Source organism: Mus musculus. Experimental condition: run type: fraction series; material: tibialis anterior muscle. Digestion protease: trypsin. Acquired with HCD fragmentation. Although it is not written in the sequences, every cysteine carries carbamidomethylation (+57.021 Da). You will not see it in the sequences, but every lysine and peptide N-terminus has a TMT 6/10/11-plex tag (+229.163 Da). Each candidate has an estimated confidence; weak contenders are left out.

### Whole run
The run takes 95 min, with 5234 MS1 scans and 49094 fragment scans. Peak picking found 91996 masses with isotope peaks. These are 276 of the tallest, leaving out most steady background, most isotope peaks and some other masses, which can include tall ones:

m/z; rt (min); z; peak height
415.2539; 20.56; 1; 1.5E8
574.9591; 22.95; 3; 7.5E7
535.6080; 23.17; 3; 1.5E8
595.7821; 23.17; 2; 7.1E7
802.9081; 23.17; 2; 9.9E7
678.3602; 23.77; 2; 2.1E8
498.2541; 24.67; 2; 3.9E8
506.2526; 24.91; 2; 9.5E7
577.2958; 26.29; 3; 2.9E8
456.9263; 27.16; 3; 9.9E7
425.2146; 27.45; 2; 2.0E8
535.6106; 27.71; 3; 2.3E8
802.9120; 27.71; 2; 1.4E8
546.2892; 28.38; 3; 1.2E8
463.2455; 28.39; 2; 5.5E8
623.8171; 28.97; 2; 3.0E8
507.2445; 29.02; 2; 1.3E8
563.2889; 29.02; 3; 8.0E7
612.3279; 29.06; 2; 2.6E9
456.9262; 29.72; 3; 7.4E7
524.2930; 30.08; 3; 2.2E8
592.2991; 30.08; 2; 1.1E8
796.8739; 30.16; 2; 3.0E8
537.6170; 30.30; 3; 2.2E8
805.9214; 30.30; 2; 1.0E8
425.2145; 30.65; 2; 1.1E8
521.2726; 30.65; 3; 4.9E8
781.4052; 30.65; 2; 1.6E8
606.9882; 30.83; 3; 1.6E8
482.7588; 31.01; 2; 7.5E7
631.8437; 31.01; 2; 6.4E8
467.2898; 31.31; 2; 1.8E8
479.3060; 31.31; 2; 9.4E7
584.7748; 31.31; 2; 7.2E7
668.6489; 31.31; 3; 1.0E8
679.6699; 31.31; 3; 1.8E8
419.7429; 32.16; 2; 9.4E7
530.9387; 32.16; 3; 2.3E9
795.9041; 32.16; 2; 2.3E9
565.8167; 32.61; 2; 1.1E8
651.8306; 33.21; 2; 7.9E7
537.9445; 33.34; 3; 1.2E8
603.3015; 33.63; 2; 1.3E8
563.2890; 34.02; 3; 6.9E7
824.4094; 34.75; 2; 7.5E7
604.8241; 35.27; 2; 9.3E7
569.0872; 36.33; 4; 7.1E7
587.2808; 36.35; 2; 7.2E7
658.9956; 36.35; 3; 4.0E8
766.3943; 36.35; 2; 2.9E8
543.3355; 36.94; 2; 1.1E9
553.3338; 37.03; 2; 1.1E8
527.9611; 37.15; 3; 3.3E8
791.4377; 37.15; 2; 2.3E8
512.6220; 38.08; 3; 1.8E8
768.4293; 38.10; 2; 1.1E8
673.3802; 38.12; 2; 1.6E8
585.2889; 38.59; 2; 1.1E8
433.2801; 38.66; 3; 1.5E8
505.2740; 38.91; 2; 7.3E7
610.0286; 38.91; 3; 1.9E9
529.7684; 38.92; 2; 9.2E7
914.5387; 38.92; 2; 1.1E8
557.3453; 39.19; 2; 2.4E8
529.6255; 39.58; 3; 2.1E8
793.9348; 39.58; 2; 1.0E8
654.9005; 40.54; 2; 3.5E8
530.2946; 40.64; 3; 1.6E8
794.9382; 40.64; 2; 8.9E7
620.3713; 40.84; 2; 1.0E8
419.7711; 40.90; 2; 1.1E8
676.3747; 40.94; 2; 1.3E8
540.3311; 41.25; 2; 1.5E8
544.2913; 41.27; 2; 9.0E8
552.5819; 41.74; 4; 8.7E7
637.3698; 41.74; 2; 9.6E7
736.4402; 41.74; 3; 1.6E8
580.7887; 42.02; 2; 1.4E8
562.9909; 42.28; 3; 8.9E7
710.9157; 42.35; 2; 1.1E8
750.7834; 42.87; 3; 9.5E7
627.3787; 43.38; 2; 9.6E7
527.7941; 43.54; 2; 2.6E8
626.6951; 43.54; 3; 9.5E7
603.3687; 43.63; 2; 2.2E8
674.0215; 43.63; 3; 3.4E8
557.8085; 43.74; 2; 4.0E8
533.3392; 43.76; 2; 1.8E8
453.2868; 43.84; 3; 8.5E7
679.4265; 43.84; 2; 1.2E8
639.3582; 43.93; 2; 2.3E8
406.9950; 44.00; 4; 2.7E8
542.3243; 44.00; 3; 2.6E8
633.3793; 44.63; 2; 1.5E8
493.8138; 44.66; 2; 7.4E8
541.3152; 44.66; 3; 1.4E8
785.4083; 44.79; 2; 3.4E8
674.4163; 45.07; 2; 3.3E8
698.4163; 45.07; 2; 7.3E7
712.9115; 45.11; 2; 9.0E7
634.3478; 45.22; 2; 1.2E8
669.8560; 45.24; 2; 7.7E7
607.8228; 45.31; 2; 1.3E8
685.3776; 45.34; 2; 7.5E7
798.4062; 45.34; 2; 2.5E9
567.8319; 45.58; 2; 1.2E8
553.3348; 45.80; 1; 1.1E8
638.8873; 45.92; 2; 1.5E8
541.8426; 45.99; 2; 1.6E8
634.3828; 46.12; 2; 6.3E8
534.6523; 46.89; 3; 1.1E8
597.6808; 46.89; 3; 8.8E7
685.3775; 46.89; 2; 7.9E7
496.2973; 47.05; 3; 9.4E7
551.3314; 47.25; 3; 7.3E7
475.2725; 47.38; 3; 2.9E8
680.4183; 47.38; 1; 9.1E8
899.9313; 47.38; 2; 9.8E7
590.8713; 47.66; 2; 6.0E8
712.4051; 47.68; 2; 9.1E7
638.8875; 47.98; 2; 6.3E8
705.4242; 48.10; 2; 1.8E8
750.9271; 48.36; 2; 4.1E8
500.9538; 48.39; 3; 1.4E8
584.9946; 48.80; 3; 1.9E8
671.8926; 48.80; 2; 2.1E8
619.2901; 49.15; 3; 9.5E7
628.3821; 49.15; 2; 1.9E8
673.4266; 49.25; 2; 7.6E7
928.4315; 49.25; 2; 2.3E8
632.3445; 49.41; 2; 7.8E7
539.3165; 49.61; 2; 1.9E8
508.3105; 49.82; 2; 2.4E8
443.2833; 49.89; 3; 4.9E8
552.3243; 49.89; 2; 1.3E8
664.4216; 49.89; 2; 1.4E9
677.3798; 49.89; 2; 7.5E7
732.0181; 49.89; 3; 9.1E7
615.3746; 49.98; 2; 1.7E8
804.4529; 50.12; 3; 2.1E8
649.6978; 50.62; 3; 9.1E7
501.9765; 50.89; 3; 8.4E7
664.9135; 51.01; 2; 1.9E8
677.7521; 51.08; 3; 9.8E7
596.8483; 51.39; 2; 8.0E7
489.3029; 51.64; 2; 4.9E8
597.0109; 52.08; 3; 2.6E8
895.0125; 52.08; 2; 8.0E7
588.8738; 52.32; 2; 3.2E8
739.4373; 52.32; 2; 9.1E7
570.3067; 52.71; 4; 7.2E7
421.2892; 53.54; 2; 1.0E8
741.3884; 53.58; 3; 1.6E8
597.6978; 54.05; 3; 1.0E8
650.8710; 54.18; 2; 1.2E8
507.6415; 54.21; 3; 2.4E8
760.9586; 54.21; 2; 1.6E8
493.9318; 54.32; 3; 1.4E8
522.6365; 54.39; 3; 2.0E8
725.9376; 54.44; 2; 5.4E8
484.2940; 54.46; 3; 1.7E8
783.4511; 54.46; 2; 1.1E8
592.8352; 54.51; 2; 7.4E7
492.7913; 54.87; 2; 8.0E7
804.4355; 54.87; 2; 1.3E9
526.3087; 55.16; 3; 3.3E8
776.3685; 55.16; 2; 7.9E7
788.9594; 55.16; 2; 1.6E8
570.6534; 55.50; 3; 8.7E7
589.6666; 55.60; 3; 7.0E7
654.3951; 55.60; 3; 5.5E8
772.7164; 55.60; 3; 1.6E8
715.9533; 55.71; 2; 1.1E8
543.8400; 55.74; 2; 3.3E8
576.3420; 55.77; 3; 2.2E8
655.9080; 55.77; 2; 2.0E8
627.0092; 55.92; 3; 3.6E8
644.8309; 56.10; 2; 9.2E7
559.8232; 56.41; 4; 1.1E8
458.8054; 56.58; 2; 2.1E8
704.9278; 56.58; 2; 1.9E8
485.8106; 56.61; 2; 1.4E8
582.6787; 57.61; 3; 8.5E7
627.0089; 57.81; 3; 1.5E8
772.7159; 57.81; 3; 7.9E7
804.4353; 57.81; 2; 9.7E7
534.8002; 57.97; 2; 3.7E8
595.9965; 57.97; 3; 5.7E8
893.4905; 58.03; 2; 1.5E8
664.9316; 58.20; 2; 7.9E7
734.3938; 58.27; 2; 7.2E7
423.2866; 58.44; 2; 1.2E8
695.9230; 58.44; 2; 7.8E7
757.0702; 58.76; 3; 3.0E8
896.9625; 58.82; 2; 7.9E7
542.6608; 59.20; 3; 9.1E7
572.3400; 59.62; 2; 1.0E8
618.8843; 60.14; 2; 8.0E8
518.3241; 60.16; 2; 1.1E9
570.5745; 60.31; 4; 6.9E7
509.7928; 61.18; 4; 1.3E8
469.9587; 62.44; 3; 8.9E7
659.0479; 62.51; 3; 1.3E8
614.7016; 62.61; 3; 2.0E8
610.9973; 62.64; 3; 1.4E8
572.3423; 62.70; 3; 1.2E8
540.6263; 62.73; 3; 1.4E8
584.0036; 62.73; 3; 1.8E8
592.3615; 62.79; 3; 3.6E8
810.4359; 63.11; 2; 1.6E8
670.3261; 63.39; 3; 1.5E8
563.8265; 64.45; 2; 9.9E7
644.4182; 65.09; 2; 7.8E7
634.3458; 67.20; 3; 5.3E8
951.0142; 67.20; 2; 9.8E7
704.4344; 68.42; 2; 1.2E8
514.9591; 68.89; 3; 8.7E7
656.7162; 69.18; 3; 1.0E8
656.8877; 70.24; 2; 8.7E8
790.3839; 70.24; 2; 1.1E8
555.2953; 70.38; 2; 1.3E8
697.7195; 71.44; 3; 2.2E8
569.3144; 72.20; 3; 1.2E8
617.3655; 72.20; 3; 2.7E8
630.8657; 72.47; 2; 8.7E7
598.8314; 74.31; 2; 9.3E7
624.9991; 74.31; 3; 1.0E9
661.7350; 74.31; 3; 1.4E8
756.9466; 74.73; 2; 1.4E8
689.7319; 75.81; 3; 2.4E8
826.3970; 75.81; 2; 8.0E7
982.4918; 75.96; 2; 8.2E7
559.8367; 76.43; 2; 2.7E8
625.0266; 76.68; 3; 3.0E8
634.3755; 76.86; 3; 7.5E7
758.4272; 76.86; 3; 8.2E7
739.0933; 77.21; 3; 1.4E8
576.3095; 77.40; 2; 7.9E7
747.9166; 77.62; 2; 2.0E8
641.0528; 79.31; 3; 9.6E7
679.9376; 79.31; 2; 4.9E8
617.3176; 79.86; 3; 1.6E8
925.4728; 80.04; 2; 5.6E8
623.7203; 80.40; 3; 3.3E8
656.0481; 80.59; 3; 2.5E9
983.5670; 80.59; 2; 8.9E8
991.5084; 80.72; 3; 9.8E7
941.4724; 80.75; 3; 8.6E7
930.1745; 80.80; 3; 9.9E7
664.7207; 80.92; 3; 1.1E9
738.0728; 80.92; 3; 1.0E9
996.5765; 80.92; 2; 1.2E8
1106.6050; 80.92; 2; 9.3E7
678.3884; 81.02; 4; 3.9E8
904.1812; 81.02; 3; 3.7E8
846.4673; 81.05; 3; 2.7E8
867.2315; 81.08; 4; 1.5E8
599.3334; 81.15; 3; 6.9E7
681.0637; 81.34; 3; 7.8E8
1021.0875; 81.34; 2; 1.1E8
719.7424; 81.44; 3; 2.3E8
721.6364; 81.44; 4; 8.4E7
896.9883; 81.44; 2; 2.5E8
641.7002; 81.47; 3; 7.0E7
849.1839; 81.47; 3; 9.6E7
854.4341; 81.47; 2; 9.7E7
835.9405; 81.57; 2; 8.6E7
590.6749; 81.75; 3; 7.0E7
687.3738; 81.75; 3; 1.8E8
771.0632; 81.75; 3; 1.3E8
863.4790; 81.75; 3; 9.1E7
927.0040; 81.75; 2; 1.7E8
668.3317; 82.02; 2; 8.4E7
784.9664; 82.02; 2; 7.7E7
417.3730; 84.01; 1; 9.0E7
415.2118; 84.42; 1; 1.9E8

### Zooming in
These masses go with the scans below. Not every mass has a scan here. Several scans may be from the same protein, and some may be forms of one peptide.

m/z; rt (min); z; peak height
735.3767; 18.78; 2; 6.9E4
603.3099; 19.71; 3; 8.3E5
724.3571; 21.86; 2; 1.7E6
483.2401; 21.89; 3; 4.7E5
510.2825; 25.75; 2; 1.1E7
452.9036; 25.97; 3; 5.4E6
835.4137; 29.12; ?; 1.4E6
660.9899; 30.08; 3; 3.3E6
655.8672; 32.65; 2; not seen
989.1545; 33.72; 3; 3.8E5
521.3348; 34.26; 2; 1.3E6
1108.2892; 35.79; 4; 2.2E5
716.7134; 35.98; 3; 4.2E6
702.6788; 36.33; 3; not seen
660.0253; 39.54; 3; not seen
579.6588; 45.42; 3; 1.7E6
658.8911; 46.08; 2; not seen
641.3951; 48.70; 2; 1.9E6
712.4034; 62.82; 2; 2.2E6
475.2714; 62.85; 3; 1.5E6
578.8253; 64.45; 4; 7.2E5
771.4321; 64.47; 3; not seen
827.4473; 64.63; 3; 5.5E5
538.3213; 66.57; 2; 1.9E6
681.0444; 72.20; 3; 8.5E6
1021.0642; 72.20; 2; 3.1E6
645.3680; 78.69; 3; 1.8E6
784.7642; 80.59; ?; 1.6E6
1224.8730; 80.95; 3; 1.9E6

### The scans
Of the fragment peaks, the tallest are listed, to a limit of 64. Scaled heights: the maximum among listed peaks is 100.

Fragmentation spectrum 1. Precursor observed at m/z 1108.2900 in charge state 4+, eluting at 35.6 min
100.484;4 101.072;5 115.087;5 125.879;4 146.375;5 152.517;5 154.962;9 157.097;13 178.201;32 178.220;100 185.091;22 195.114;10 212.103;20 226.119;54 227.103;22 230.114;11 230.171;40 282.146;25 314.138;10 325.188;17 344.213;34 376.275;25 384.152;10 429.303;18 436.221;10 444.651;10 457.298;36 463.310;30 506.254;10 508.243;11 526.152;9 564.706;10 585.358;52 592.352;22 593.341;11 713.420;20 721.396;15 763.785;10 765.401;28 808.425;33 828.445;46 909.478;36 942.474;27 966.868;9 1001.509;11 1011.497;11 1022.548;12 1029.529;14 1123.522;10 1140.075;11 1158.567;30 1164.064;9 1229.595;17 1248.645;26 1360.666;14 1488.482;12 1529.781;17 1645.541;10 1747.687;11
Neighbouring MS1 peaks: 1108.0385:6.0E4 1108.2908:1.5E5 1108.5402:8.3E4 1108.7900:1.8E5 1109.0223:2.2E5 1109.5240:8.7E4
Peptide: NIQQDNSEAGTQPQVQTDGQQTSQSPPSPELTSEESK as its M+1 isotope
Conf.: 98%
From: Heat shock protein 105 kDa (Hsph1, Q61699)
Fragment matches:
101.072 immonium Q
157.097 internal SP-CO
185.091 internal SP
195.114 internal PP
212.103 internal TQ-H2O
226.119 internal QP
227.103 internal PE
230.114 internal TQ
230.171 cleaved tag
282.146 internal SPP
314.138 internal SPE
325.188 internal PQV
344.213 b1
376.275 y1
429.303 a2
457.298 b2
463.310 y2
508.243 internal PPSPE
585.358 b3
592.352 y3
713.420 b4
721.396 y4
765.401 y12++
808.425 y5
828.445 b5
909.478 y6
942.474 b6
1011.497 b7-H2O
1022.548 y7
1029.529 b7
1158.567 b8
1229.595 b9
1248.645 y9
1529.781 y12

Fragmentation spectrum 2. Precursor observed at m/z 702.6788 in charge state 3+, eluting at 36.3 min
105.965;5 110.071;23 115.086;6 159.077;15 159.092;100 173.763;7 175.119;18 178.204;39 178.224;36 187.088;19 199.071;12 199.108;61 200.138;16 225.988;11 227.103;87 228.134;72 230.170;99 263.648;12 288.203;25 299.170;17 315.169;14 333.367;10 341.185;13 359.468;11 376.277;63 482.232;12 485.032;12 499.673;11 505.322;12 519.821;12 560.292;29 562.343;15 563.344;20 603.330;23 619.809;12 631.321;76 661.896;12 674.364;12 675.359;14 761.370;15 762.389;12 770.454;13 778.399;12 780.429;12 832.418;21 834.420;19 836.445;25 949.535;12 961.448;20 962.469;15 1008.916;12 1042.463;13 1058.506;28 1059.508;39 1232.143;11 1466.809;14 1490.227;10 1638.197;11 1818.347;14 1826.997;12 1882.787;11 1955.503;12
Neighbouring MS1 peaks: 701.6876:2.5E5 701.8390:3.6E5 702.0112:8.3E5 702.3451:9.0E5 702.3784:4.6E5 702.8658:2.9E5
Peptide: SEGGAAWGTPEASQEELR as its M+2 isotope
Conf.: 90%
From: Striated muscle-specific serine/threonine-protein kinase (Speg, Q62407)
Fragment matches:
159.092 immonium W
175.119 y1
230.170 cleaved tag
288.203 y2
560.292 b4
603.330 a5
631.321 b5
761.370 y6
832.418 y7
961.448 y8
1058.506 y9
1059.508 y9 isotope

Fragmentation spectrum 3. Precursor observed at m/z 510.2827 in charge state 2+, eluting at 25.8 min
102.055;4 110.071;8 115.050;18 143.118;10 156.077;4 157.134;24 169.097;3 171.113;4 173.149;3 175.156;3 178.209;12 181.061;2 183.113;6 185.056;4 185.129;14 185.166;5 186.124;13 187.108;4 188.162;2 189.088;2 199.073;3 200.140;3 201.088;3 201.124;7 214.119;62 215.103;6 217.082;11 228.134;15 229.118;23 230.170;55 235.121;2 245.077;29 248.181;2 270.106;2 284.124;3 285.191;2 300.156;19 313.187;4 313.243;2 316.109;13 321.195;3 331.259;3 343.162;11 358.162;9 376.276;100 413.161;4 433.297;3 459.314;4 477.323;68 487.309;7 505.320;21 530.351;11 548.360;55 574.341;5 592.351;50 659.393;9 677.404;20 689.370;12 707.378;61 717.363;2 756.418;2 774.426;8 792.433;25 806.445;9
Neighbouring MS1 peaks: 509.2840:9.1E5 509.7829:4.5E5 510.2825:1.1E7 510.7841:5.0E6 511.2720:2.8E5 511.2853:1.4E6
Peptide: no confident match

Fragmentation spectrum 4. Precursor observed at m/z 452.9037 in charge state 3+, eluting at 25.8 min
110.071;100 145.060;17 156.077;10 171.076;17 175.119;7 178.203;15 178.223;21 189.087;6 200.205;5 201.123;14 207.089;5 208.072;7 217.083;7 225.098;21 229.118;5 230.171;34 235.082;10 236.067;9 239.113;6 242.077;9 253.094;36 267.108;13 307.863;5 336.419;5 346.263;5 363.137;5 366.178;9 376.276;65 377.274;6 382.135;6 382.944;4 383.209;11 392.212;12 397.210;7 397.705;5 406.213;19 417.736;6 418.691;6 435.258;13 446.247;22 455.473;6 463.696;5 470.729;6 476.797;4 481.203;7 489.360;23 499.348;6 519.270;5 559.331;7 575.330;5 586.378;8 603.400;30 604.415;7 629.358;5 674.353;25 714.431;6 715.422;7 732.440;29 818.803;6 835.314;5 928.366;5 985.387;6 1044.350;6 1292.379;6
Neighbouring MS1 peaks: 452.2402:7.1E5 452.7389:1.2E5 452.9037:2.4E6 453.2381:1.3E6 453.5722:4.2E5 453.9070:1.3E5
Peptide: no reliable match

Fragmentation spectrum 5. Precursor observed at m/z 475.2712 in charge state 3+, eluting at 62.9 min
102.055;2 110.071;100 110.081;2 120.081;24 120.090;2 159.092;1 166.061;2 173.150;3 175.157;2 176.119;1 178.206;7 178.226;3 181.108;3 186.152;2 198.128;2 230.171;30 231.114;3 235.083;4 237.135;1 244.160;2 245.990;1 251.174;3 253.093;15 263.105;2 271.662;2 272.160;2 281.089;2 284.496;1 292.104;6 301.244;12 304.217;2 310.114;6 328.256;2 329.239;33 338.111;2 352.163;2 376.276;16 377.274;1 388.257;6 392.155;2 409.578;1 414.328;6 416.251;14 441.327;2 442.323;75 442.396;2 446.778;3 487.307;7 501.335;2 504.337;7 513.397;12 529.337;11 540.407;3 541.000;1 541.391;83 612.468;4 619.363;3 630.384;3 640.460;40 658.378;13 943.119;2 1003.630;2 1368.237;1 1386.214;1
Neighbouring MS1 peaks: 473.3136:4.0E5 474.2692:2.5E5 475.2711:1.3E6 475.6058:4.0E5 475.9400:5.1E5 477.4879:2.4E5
Peptide: WLEFDQK
Conf.: 98%
From: Kelch-like protein 31 (Klhl31, G3X9D8)
Fragment matches:
102.055 immonium E
120.081 immonium F
159.092 immonium W
230.171 cleaved tag
244.160 y2-NH3++
376.276 y1
388.257 a1
416.251 b1
487.307 y2-NH3
501.335 a2
504.337 y2
529.337 b2
619.363 y3
630.384 a3
658.378 b3

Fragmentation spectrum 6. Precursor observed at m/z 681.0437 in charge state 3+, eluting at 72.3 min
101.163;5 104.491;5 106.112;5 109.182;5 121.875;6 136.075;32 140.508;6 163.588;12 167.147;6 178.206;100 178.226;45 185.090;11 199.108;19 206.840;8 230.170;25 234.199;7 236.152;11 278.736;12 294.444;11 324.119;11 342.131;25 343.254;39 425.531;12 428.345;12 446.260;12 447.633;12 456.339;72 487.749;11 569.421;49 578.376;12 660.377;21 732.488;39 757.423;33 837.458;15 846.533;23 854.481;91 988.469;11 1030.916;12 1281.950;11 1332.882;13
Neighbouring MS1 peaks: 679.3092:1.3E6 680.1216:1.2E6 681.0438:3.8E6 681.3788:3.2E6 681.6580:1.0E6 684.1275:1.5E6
Peptide: LLIYNPEDPPGSEVLR
Conf.: 99%
From: Serum paraoxonase/lactonase 3 (Pon3, Q62087)
Fragment matches:
136.075 immonium Y
230.170 cleaved tag
324.119 internal PED-H2O
342.131 internal PED
343.254 b1
428.345 a2
456.339 b2
569.421 b3
660.377 y6
732.488 b4
757.423 y7
837.458 y8-NH3
846.533 b5
854.481 y8

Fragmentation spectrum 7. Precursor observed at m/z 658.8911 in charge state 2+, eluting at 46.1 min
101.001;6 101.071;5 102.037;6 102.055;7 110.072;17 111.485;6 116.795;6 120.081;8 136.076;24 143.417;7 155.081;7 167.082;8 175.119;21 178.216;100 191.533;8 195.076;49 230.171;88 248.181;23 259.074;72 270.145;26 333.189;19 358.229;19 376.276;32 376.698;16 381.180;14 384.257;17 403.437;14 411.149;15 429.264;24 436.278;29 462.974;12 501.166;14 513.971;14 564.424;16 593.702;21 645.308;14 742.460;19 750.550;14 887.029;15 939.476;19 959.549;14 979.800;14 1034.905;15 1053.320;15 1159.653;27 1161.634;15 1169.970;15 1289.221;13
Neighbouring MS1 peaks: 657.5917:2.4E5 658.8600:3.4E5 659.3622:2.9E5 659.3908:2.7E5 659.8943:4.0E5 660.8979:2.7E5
Peptide: QALLSLEGTR
Conf.: 65%
From: Chondroitin sulfate proteoglycan 4 (Cspg4, Q8VHY0), if the peptide is right
Fragment matches:
101.071 immonium Q
102.055 immonium E
175.119 y1
230.171 cleaved tag
333.189 y3
358.229 b1
429.264 b2
645.308 y6-NH3
742.460 b5
959.549 y9

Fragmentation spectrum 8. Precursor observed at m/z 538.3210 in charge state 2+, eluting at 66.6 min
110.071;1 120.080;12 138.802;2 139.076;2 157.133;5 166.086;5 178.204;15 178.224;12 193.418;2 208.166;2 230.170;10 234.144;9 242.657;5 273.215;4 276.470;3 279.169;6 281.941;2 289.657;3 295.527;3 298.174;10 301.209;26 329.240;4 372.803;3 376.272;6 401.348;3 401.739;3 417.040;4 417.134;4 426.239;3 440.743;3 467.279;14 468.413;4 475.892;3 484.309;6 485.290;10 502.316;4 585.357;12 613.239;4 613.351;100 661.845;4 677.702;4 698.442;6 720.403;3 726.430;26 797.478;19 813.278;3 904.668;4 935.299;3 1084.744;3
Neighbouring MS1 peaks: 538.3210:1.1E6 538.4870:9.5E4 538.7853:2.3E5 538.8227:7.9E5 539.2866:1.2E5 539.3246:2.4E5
Peptide: APSQLALF
Conf.: 99%
From: Bifunctional purine biosynthesis protein ATIC (Atic, Q9CWJ9)
Fragment matches:
120.080 immonium F
166.086 y1
230.170 cleaved tag
273.215 a1
279.169 y2
301.209 b1
467.279 b3-H2O
485.290 b3
585.357 a4
613.351 b4
698.442 a5
726.430 b5
797.478 b6

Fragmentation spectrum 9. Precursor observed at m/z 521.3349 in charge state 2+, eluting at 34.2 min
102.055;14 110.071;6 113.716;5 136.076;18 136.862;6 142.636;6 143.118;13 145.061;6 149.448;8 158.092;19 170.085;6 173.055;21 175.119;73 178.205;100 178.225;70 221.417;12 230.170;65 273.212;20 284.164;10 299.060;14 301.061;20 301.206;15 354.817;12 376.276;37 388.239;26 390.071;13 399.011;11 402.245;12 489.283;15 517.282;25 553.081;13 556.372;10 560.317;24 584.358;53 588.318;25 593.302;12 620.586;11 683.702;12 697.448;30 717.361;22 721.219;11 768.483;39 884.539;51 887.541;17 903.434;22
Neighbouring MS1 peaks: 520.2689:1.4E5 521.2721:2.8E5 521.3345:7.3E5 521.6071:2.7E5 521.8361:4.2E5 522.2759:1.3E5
Peptide: ASPVLAVR
Conf.: 98%
From: Striated muscle-specific serine/threonine-protein kinase (Speg, Q62407)
Fragment matches:
158.092 y1-NH3
175.119 y1
230.170 cleaved tag
273.212 a1
301.206 b1
388.239 b2
584.358 b4
697.448 b5
768.483 b6

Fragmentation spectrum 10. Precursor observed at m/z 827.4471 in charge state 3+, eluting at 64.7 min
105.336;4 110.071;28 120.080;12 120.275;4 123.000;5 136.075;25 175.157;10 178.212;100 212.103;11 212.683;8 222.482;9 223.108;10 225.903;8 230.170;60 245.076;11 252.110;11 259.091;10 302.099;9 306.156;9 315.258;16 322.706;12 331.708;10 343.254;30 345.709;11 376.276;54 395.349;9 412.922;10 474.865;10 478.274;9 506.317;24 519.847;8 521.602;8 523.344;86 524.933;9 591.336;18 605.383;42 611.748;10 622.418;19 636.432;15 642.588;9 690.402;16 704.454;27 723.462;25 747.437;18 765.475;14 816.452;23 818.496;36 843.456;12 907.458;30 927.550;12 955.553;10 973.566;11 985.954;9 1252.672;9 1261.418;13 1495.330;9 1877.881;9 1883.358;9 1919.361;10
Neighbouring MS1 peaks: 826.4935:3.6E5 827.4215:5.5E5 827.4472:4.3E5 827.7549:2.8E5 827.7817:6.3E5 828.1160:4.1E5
Peptide: LYVVNHPNM(+15.99)DSTVEIFK
Conf.: 95%
From: Serum paraoxonase/lactonase 3 (Pon3, Q62087)
Fragment matches:
110.071 immonium H
120.080 immonium F
136.075 immonium Y
212.103 internal PN
230.170 cleaved tag
252.110 internal NH
315.258 a1
343.254 b1
376.276 y1
506.317 b2
523.344 y2
605.383 b3
636.432 y3
704.454 b4
765.475 y4
818.496 b5
955.553 b6

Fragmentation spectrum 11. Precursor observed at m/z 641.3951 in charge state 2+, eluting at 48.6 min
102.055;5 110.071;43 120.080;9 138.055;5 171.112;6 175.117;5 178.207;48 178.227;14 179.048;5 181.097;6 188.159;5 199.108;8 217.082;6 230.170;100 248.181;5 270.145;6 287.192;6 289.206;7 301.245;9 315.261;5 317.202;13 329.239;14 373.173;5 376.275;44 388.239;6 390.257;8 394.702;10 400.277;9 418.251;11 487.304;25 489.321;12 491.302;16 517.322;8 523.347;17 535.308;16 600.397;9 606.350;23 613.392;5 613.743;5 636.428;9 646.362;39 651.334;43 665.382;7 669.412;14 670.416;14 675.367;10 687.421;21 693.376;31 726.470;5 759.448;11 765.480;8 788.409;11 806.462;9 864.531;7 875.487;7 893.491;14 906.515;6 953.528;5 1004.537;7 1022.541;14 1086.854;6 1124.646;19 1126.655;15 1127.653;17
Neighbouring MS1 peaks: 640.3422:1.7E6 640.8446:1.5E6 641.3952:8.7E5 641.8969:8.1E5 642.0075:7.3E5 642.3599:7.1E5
Compared with scan 10, the neutral mass is about 1198.54 Da lighter. The peaks in common include that scan's y1, y2, y3 and y4.
Peptide: STVEIFK
Conf.: 99%
From: Serum paraoxonase/lactonase 3 (Pon3, Q62087) (or a close relative)
Fragment matches:
102.055 immonium E
120.080 immonium F
230.170 cleaved tag
289.206 a1
317.202 b1
376.275 y1
390.257 a2
418.251 b2
489.321 a3
517.322 b3
523.347 y2
636.428 y3
646.362 b4
759.448 b5
765.480 y4
864.531 y5
906.515 b6

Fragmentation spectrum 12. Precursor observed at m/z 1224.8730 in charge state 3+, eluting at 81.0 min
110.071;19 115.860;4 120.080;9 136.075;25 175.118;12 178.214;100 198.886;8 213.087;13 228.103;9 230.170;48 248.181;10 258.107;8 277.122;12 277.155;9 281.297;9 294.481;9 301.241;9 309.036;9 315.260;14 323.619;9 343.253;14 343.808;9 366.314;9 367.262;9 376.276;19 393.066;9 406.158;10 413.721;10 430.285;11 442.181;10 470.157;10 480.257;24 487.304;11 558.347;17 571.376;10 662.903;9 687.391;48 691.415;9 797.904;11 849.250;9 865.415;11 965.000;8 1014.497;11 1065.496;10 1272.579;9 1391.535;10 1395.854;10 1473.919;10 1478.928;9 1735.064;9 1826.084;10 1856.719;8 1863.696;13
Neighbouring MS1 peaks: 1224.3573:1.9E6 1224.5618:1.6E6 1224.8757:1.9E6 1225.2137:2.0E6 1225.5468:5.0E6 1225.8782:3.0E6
Peptide: LSGAEPDDEEYQEFEEMLEHAEAAQDFASR
Conf.: 90%
From: Vacuole membrane protein 1 (Vmp1, Q99KU0)
Fragment matches:
110.071 immonium H
120.080 immonium F
136.075 immonium Y
175.118 y1
230.170 cleaved tag
258.107 internal GAE
315.260 a1
343.253 b1
406.158 internal EFE
430.285 b2
480.257 y4
487.304 b3
558.347 b4
687.391 b5
865.415 y8
1014.497 b8
1065.496 y10
1272.579 b10

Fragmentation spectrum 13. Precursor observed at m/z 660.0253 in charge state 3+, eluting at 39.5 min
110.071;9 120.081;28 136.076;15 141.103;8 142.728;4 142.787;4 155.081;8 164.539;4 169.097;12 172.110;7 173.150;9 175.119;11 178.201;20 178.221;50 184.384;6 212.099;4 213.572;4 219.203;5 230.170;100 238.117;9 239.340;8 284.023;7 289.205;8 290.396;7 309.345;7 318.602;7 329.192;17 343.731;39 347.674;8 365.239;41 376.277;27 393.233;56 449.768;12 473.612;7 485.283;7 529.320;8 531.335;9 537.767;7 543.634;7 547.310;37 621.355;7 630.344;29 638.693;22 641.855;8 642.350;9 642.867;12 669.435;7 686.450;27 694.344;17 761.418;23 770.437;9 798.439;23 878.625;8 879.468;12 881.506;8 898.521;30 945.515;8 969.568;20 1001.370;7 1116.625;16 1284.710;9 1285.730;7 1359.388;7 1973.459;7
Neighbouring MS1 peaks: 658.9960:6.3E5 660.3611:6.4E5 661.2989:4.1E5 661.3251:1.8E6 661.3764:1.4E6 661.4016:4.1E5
Peptide: YPGM(+15.99)PAFAPDKPGR
Conf.: 99%
From: Serum paraoxonase/lactonase 3 (Pon3, Q62087)
Fragment matches:
120.081 immonium F
136.076 immonium Y
141.103 internal PA-CO
155.081 internal PG
169.097 internal PA
175.119 y1
230.170 cleaved tag
329.192 y3
343.731 y4++
365.239 a1
393.233 b1
449.768 y6++
485.283 y7++
547.310 b3
630.344 b4-CH4SO
638.693 precursor-CH4SO+++
642.867 y10++
669.435 y4-NH3
686.450 y4
694.344 b4
798.439 b6-CH4SO
881.506 y6-NH3
898.521 y6
969.568 y7
1116.625 y8
1284.710 y10

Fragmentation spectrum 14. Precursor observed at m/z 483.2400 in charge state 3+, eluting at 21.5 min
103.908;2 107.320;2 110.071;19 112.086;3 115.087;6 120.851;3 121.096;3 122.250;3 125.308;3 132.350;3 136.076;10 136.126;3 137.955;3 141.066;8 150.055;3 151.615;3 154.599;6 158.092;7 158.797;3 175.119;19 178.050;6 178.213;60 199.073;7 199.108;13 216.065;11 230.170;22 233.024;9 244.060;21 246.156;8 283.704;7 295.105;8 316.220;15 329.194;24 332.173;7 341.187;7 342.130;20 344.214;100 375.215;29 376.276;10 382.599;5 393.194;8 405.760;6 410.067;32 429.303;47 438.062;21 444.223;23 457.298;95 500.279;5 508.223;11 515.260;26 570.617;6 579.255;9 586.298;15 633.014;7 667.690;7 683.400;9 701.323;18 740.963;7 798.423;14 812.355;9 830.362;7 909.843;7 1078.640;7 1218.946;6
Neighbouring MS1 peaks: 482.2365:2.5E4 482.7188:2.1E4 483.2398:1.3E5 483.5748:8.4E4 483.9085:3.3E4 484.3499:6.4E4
Peptide: NIPEDAADM(+15.99)AR
Conf.: 99%
From: Bifunctional purine biosynthesis protein ATIC (Atic, Q9CWJ9)
Fragment matches:
112.086 immonium R-NH3
158.092 y1-NH3
175.119 y1
230.170 cleaved tag
246.156 y2
316.220 a1
329.194 y3-CH4SO
342.130 internal PED
344.214 b1
393.194 y3
429.303 a2
444.223 y4-CH4SO
457.298 b2
508.223 y4
515.260 y5-CH4SO
579.255 y5
586.298 y6-CH4SO
683.400 b4
701.323 y7-CH4SO
798.423 b5
830.362 y8-CH4SO

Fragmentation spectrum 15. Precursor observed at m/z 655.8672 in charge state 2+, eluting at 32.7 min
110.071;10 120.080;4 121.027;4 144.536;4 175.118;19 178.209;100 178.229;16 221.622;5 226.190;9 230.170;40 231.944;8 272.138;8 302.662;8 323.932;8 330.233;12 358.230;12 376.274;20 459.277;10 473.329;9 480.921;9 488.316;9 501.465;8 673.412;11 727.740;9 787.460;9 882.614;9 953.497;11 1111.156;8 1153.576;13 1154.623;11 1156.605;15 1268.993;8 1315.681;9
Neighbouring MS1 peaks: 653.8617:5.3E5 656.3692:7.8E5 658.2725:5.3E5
Peptide: QTLTFTTNR
Conf.: 65%
From: Striated muscle-specific serine/threonine-protein kinase (Speg, Q62407), if the peptide is right
Fragment matches:
120.080 immonium F
175.118 y1
230.170 cleaved tag
272.138 y2-NH3
330.233 a1
358.230 b1
459.277 b2
673.412 b4
953.497 y8

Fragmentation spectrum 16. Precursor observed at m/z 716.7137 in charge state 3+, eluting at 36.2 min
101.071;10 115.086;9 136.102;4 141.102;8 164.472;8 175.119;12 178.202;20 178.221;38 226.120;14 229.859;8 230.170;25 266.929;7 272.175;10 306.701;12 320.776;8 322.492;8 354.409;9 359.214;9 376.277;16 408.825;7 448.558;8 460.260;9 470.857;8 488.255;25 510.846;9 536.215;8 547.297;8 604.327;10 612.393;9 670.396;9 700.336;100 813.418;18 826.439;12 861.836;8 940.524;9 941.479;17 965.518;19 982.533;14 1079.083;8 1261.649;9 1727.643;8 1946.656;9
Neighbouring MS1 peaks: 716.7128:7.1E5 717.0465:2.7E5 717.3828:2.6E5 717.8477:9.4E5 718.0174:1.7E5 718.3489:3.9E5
Peptide: EEPDLQPQPASDALRPR
Conf.: 99%
From: Striated muscle-specific serine/threonine-protein kinase (Speg, Q62407)
Fragment matches:
101.071 immonium Q
175.119 y1
226.120 internal QP
230.170 cleaved tag
272.175 y2
306.701 y5++
359.214 b1
460.260 a2
488.255 b2
547.297 y10-NH3++
604.327 y11++
612.393 y5
700.336 b4
813.418 b5
941.479 b6
965.518 y9-NH3
982.533 y9

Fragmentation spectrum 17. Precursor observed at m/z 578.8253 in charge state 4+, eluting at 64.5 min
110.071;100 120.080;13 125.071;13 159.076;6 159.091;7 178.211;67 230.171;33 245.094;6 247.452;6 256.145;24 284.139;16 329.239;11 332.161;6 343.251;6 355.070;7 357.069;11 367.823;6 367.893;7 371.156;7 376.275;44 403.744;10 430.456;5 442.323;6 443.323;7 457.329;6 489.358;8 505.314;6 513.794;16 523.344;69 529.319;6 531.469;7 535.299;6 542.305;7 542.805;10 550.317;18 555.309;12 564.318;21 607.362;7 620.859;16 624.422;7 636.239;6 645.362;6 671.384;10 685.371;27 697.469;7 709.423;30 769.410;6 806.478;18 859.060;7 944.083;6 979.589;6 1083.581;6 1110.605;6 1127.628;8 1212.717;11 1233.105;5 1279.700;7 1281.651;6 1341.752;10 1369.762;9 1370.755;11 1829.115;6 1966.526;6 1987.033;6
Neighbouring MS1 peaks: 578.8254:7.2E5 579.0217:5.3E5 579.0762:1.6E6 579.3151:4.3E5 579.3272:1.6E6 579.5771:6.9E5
Peptide: LRPTAEETLEHPWFK
Conf.: 99%
From: Striated muscle-specific serine/threonine-protein kinase (Speg, Q62407)
Fragment matches:
110.071 immonium H
120.080 immonium F
159.091 immonium W
230.171 cleaved tag
256.145 internal PW-CO
284.139 internal PW
343.251 b1
376.275 y1
403.744 y4++
513.794 b7++
523.344 y2
535.299 b12+++
555.309 b8-H2O++
564.318 b8++
620.859 b9++
685.371 b10++
697.469 b4
709.423 y3
806.478 y4
1110.605 b8-NH3
1127.628 b8
1341.752 a10
1369.762 b10
1370.755 b10 isotope

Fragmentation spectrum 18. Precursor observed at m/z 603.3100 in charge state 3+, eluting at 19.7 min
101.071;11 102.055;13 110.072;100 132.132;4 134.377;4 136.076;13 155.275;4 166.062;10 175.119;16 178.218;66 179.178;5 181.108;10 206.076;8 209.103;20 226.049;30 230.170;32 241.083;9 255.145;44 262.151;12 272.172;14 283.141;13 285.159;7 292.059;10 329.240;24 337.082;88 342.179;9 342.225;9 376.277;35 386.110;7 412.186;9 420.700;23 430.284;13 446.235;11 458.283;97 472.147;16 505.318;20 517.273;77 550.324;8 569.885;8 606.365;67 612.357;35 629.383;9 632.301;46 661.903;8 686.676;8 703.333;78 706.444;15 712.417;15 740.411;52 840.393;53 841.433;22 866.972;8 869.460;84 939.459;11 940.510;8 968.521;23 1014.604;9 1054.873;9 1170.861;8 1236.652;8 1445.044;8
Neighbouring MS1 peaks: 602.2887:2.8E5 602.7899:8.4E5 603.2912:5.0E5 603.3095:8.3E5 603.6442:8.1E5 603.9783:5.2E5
Peptide: VEPGQEVHADASSPR
Conf.: 99%
From: Transforming, acidic coiled-coil containing protein 2 (Tacc2, A0A140LHH8)
Fragment matches:
101.071 immonium Q
102.055 immonium E
110.072 immonium H
175.119 y1
181.108 internal HA-CO
209.103 internal HA
230.170 cleaved tag
255.145 y2-NH3
272.172 y2
283.141 internal PGQ
329.240 b1
342.179 y3-NH3
412.186 y8-NH3++
420.700 y8++
430.284 a2
446.235 y4
458.283 b2
517.273 y5
612.357 b4
632.301 y6
703.333 y7
712.417 a5
740.411 b5
840.393 y8
869.460 b6
939.459 y9
968.521 b7

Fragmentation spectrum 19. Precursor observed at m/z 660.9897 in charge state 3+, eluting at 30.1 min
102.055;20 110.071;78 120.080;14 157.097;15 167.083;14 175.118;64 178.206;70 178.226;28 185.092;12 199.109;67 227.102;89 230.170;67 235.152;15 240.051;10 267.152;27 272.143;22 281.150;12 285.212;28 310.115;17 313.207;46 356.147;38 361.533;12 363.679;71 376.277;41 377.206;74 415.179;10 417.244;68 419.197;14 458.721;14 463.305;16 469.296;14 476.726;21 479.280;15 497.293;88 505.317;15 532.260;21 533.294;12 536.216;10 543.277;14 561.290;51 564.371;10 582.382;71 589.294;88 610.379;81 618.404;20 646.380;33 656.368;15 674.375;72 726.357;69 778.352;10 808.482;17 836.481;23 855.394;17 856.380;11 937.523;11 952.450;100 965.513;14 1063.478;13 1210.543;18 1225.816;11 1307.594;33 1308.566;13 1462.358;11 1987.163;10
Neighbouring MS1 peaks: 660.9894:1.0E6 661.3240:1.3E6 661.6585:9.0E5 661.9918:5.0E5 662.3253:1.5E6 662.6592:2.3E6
Peptide: M(+15.99)PSIPEEPEHGDLER
Conf.: 99%
From: Striated muscle-specific serine/threonine-protein kinase (Speg, Q62407)
Fragment matches:
102.055 immonium E
110.071 immonium H
157.097 internal PS-CO
167.083 internal PS-H2O
175.118 y1
185.092 internal PS
199.109 internal PE-CO
227.102 internal PE
230.170 cleaved tag
310.115 internal HGD
356.147 internal PEE
363.679 y6++
377.206 b1
415.179 internal GDLE
417.244 y3
419.197 y7-H2O++
476.726 y8++
497.293 b3-CH4SO
533.294 a3
543.277 b3-H2O
561.290 b3
589.294 y5
610.379 b4-CH4SO
646.380 a4
656.368 b4-H2O
674.375 b4
726.357 y6
855.394 y7
952.450 y8
965.513 b7-CH4SO
1063.478 y9-H2O
1210.543 y10
1307.594 y11

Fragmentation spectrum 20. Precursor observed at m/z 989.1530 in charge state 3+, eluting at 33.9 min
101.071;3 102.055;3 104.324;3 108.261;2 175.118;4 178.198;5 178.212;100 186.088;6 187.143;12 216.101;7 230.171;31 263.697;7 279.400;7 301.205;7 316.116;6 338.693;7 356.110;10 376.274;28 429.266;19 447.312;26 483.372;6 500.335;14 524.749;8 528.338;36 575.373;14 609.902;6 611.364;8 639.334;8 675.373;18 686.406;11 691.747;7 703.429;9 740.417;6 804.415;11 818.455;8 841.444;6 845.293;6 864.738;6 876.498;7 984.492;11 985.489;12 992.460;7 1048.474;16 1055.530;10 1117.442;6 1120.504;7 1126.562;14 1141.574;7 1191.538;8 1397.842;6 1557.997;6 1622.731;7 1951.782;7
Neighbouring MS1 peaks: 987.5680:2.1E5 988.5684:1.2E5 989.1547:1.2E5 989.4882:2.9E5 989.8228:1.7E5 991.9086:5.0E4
Peptide: AQVM(+15.99)EEDAATLQGDSQVEDQQAK
Conf.: 99%
From: Transforming, acidic coiled-coil containing protein 2 (Tacc2, A0A140LHH8)
Fragment matches:
101.071 immonium Q
102.055 immonium E
230.171 cleaved tag
301.205 b1
316.116 internal EDA
376.274 y1
429.266 b2
447.312 y2
500.335 a3
528.338 b3
575.373 y3
675.373 b4
686.406 y4-NH3
703.429 y4
740.417 b5-CH4SO
804.415 b5
818.455 y5
1048.474 b7
1126.562 b9-CH4SO

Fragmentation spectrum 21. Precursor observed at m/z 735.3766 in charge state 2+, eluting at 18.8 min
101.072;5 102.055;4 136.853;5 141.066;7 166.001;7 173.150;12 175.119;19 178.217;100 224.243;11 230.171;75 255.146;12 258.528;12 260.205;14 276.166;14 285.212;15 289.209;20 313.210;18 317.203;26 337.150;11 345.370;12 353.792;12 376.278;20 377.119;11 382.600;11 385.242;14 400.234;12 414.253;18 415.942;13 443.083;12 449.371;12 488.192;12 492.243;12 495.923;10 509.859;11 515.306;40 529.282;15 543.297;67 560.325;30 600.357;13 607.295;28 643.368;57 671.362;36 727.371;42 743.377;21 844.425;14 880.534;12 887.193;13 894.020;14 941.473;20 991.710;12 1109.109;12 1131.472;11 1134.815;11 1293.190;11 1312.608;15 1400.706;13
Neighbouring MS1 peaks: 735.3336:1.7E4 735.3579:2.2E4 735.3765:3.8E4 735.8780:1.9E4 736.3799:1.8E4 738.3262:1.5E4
Peptide: SPDVDTPEQPR
Conf.: 99%
From: Proline rich basic protein 1 (Prob1, A0A087WR45)
Fragment matches:
101.072 immonium Q
102.055 immonium E
175.119 y1
230.171 cleaved tag
255.146 y2-NH3
289.209 a1
317.203 b1
400.234 y3
414.253 b2
529.282 b3
727.371 y6
743.377 b5
844.425 b6
941.473 b7

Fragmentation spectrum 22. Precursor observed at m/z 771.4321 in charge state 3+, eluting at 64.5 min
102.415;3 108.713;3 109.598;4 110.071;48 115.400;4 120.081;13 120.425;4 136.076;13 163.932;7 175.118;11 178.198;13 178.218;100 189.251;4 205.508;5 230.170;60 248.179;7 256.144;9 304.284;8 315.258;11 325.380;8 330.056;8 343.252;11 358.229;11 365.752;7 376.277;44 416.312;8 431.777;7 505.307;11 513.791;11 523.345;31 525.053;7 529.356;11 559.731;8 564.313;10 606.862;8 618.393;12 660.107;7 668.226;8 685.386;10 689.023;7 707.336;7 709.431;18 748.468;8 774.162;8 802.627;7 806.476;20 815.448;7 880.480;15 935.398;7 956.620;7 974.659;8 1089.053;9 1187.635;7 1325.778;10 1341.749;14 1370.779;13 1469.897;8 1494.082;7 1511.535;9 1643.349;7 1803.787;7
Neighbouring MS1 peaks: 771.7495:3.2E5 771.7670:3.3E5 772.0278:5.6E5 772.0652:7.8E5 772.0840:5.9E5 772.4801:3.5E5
Same neutral mass as scan 17, in a different charge state and at about the same time. Shared peaks include scan 17's b1, b7++, b8++, b10++, y1, y2, y3 and y4.
Peptide: LRPTAEETLEHPWFK
Conf.: 99%
From: Striated muscle-specific serine/threonine-protein kinase (Speg, Q62407)
Fragment matches:
110.071 immonium H
120.081 immonium F
230.170 cleaved tag
315.258 a1
343.252 b1
376.277 y1
513.791 b7++
523.345 y2
564.313 b8++
685.386 b10++
709.431 y3
806.476 y4

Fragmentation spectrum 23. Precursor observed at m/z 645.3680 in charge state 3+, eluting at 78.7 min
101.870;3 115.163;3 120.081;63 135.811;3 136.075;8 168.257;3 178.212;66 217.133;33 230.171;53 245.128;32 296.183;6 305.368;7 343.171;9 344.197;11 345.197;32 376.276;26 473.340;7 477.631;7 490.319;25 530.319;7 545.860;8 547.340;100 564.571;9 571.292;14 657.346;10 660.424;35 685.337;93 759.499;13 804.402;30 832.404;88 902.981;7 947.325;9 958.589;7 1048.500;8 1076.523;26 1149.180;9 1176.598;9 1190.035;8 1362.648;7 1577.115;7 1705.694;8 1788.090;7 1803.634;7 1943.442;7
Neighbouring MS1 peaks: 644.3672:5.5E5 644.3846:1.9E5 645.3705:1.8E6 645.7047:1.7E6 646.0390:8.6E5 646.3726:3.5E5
Peptide: DPENFPFVVLGNK
Conf.: 99%
From: Ras-related protein Rab-7a (Rab7a, P51150)
Fragment matches:
120.081 immonium F
217.133 internal FP-CO
230.171 cleaved tag
245.128 internal FP
344.197 internal PFV
345.197 b1
376.276 y1
490.319 y2
530.319 y3-NH3
547.340 y3
571.292 b3
660.424 y4
685.337 b4
759.499 y5
832.404 b5
1076.523 b7

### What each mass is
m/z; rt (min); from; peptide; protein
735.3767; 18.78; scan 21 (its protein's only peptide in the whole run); SPDVDTPEQPR; Prob1 (rests on one peptide)
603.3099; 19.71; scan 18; VEPGQEVHADASSPR; Tacc2
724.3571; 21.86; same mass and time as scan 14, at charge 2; NIPEDAADM(+15.99)AR; Atic
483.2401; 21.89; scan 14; NIPEDAADM(+15.99)AR; Atic
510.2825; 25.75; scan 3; no label; -
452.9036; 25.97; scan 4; no label; -
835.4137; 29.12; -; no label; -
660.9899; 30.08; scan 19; M(+15.99)PSIPEEPEHGDLER; Speg
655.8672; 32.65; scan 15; QTLTFTTNR (uncertain); Speg, if the peptide is right
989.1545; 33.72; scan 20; AQVM(+15.99)EEDAATLQGDSQVEDQQAK; Tacc2
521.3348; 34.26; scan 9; ASPVLAVR; Speg
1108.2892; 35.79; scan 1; NIQQDNSEAGTQPQVQTDGQQTSQSPPSPELTSEESK as its M+1 isotope; Hsph1
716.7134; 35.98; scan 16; EEPDLQPQPASDALRPR; Speg
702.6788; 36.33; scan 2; SEGGAAWGTPEASQEELR as its M+2 isotope; Speg
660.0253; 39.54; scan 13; YPGM(+15.99)PAFAPDKPGR; Pon3
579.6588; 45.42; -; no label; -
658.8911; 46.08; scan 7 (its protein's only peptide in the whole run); QALLSLEGTR (uncertain); Cspg4, if the peptide is right (rests on one peptide)
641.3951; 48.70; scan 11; STVEIFK; Pon3 (or a close relative)
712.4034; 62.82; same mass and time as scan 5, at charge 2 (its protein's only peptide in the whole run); WLEFDQK; Klhl31 (rests on one peptide)
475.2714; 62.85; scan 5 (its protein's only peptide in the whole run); WLEFDQK; Klhl31 (rests on one peptide)
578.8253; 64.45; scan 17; LRPTAEETLEHPWFK; Speg
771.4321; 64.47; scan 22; LRPTAEETLEHPWFK; Speg
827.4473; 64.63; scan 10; LYVVNHPNM(+15.99)DSTVEIFK; Pon3
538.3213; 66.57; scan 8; APSQLALF; Atic
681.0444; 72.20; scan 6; LLIYNPEDPPGSEVLR; Pon3
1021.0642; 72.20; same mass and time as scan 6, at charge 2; LLIYNPEDPPGSEVLR; Pon3
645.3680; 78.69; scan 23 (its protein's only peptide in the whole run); DPENFPFVVLGNK; Rab7a (rests on one peptide)
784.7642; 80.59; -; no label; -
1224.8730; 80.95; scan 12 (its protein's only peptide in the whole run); LSGAEPDDEEYQEFEEMLEHAEAAQDFASR; Vmp1 (rests on one peptide)

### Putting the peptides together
- Scans 2, 9, 16, 17, 19 and 22: 5 peptides of Striated muscle-specific serine/threonine-protein kinase (Speg, Q62407). These scans cover residues 284-300, 445-462, 1175-1189, 1846-1860 and 2450-2457 of its 3262 residues. Scan 15 may belong here too.
- Scans 6, 10, 11 and 13: 4 peptides of Serum paraoxonase/lactonase 3 (Pon3, Q62087). These scans cover residues 71-84, 128-144 and 290-305 of its 354 residues. 1 of the peptides could also come from a close relative.
- Scans 8 and 14: 2 peptides of Bifunctional purine biosynthesis protein ATIC (Atic, Q9CWJ9). These scans cover residues 2-9 and 80-90 of its 592 residues.
- Scans 18 and 20: 2 peptides of Transforming, acidic coiled-coil containing protein 2 (Tacc2, A0A140LHH8). These scans cover residues 737-751 and 1686-1708 of its 1919 residues.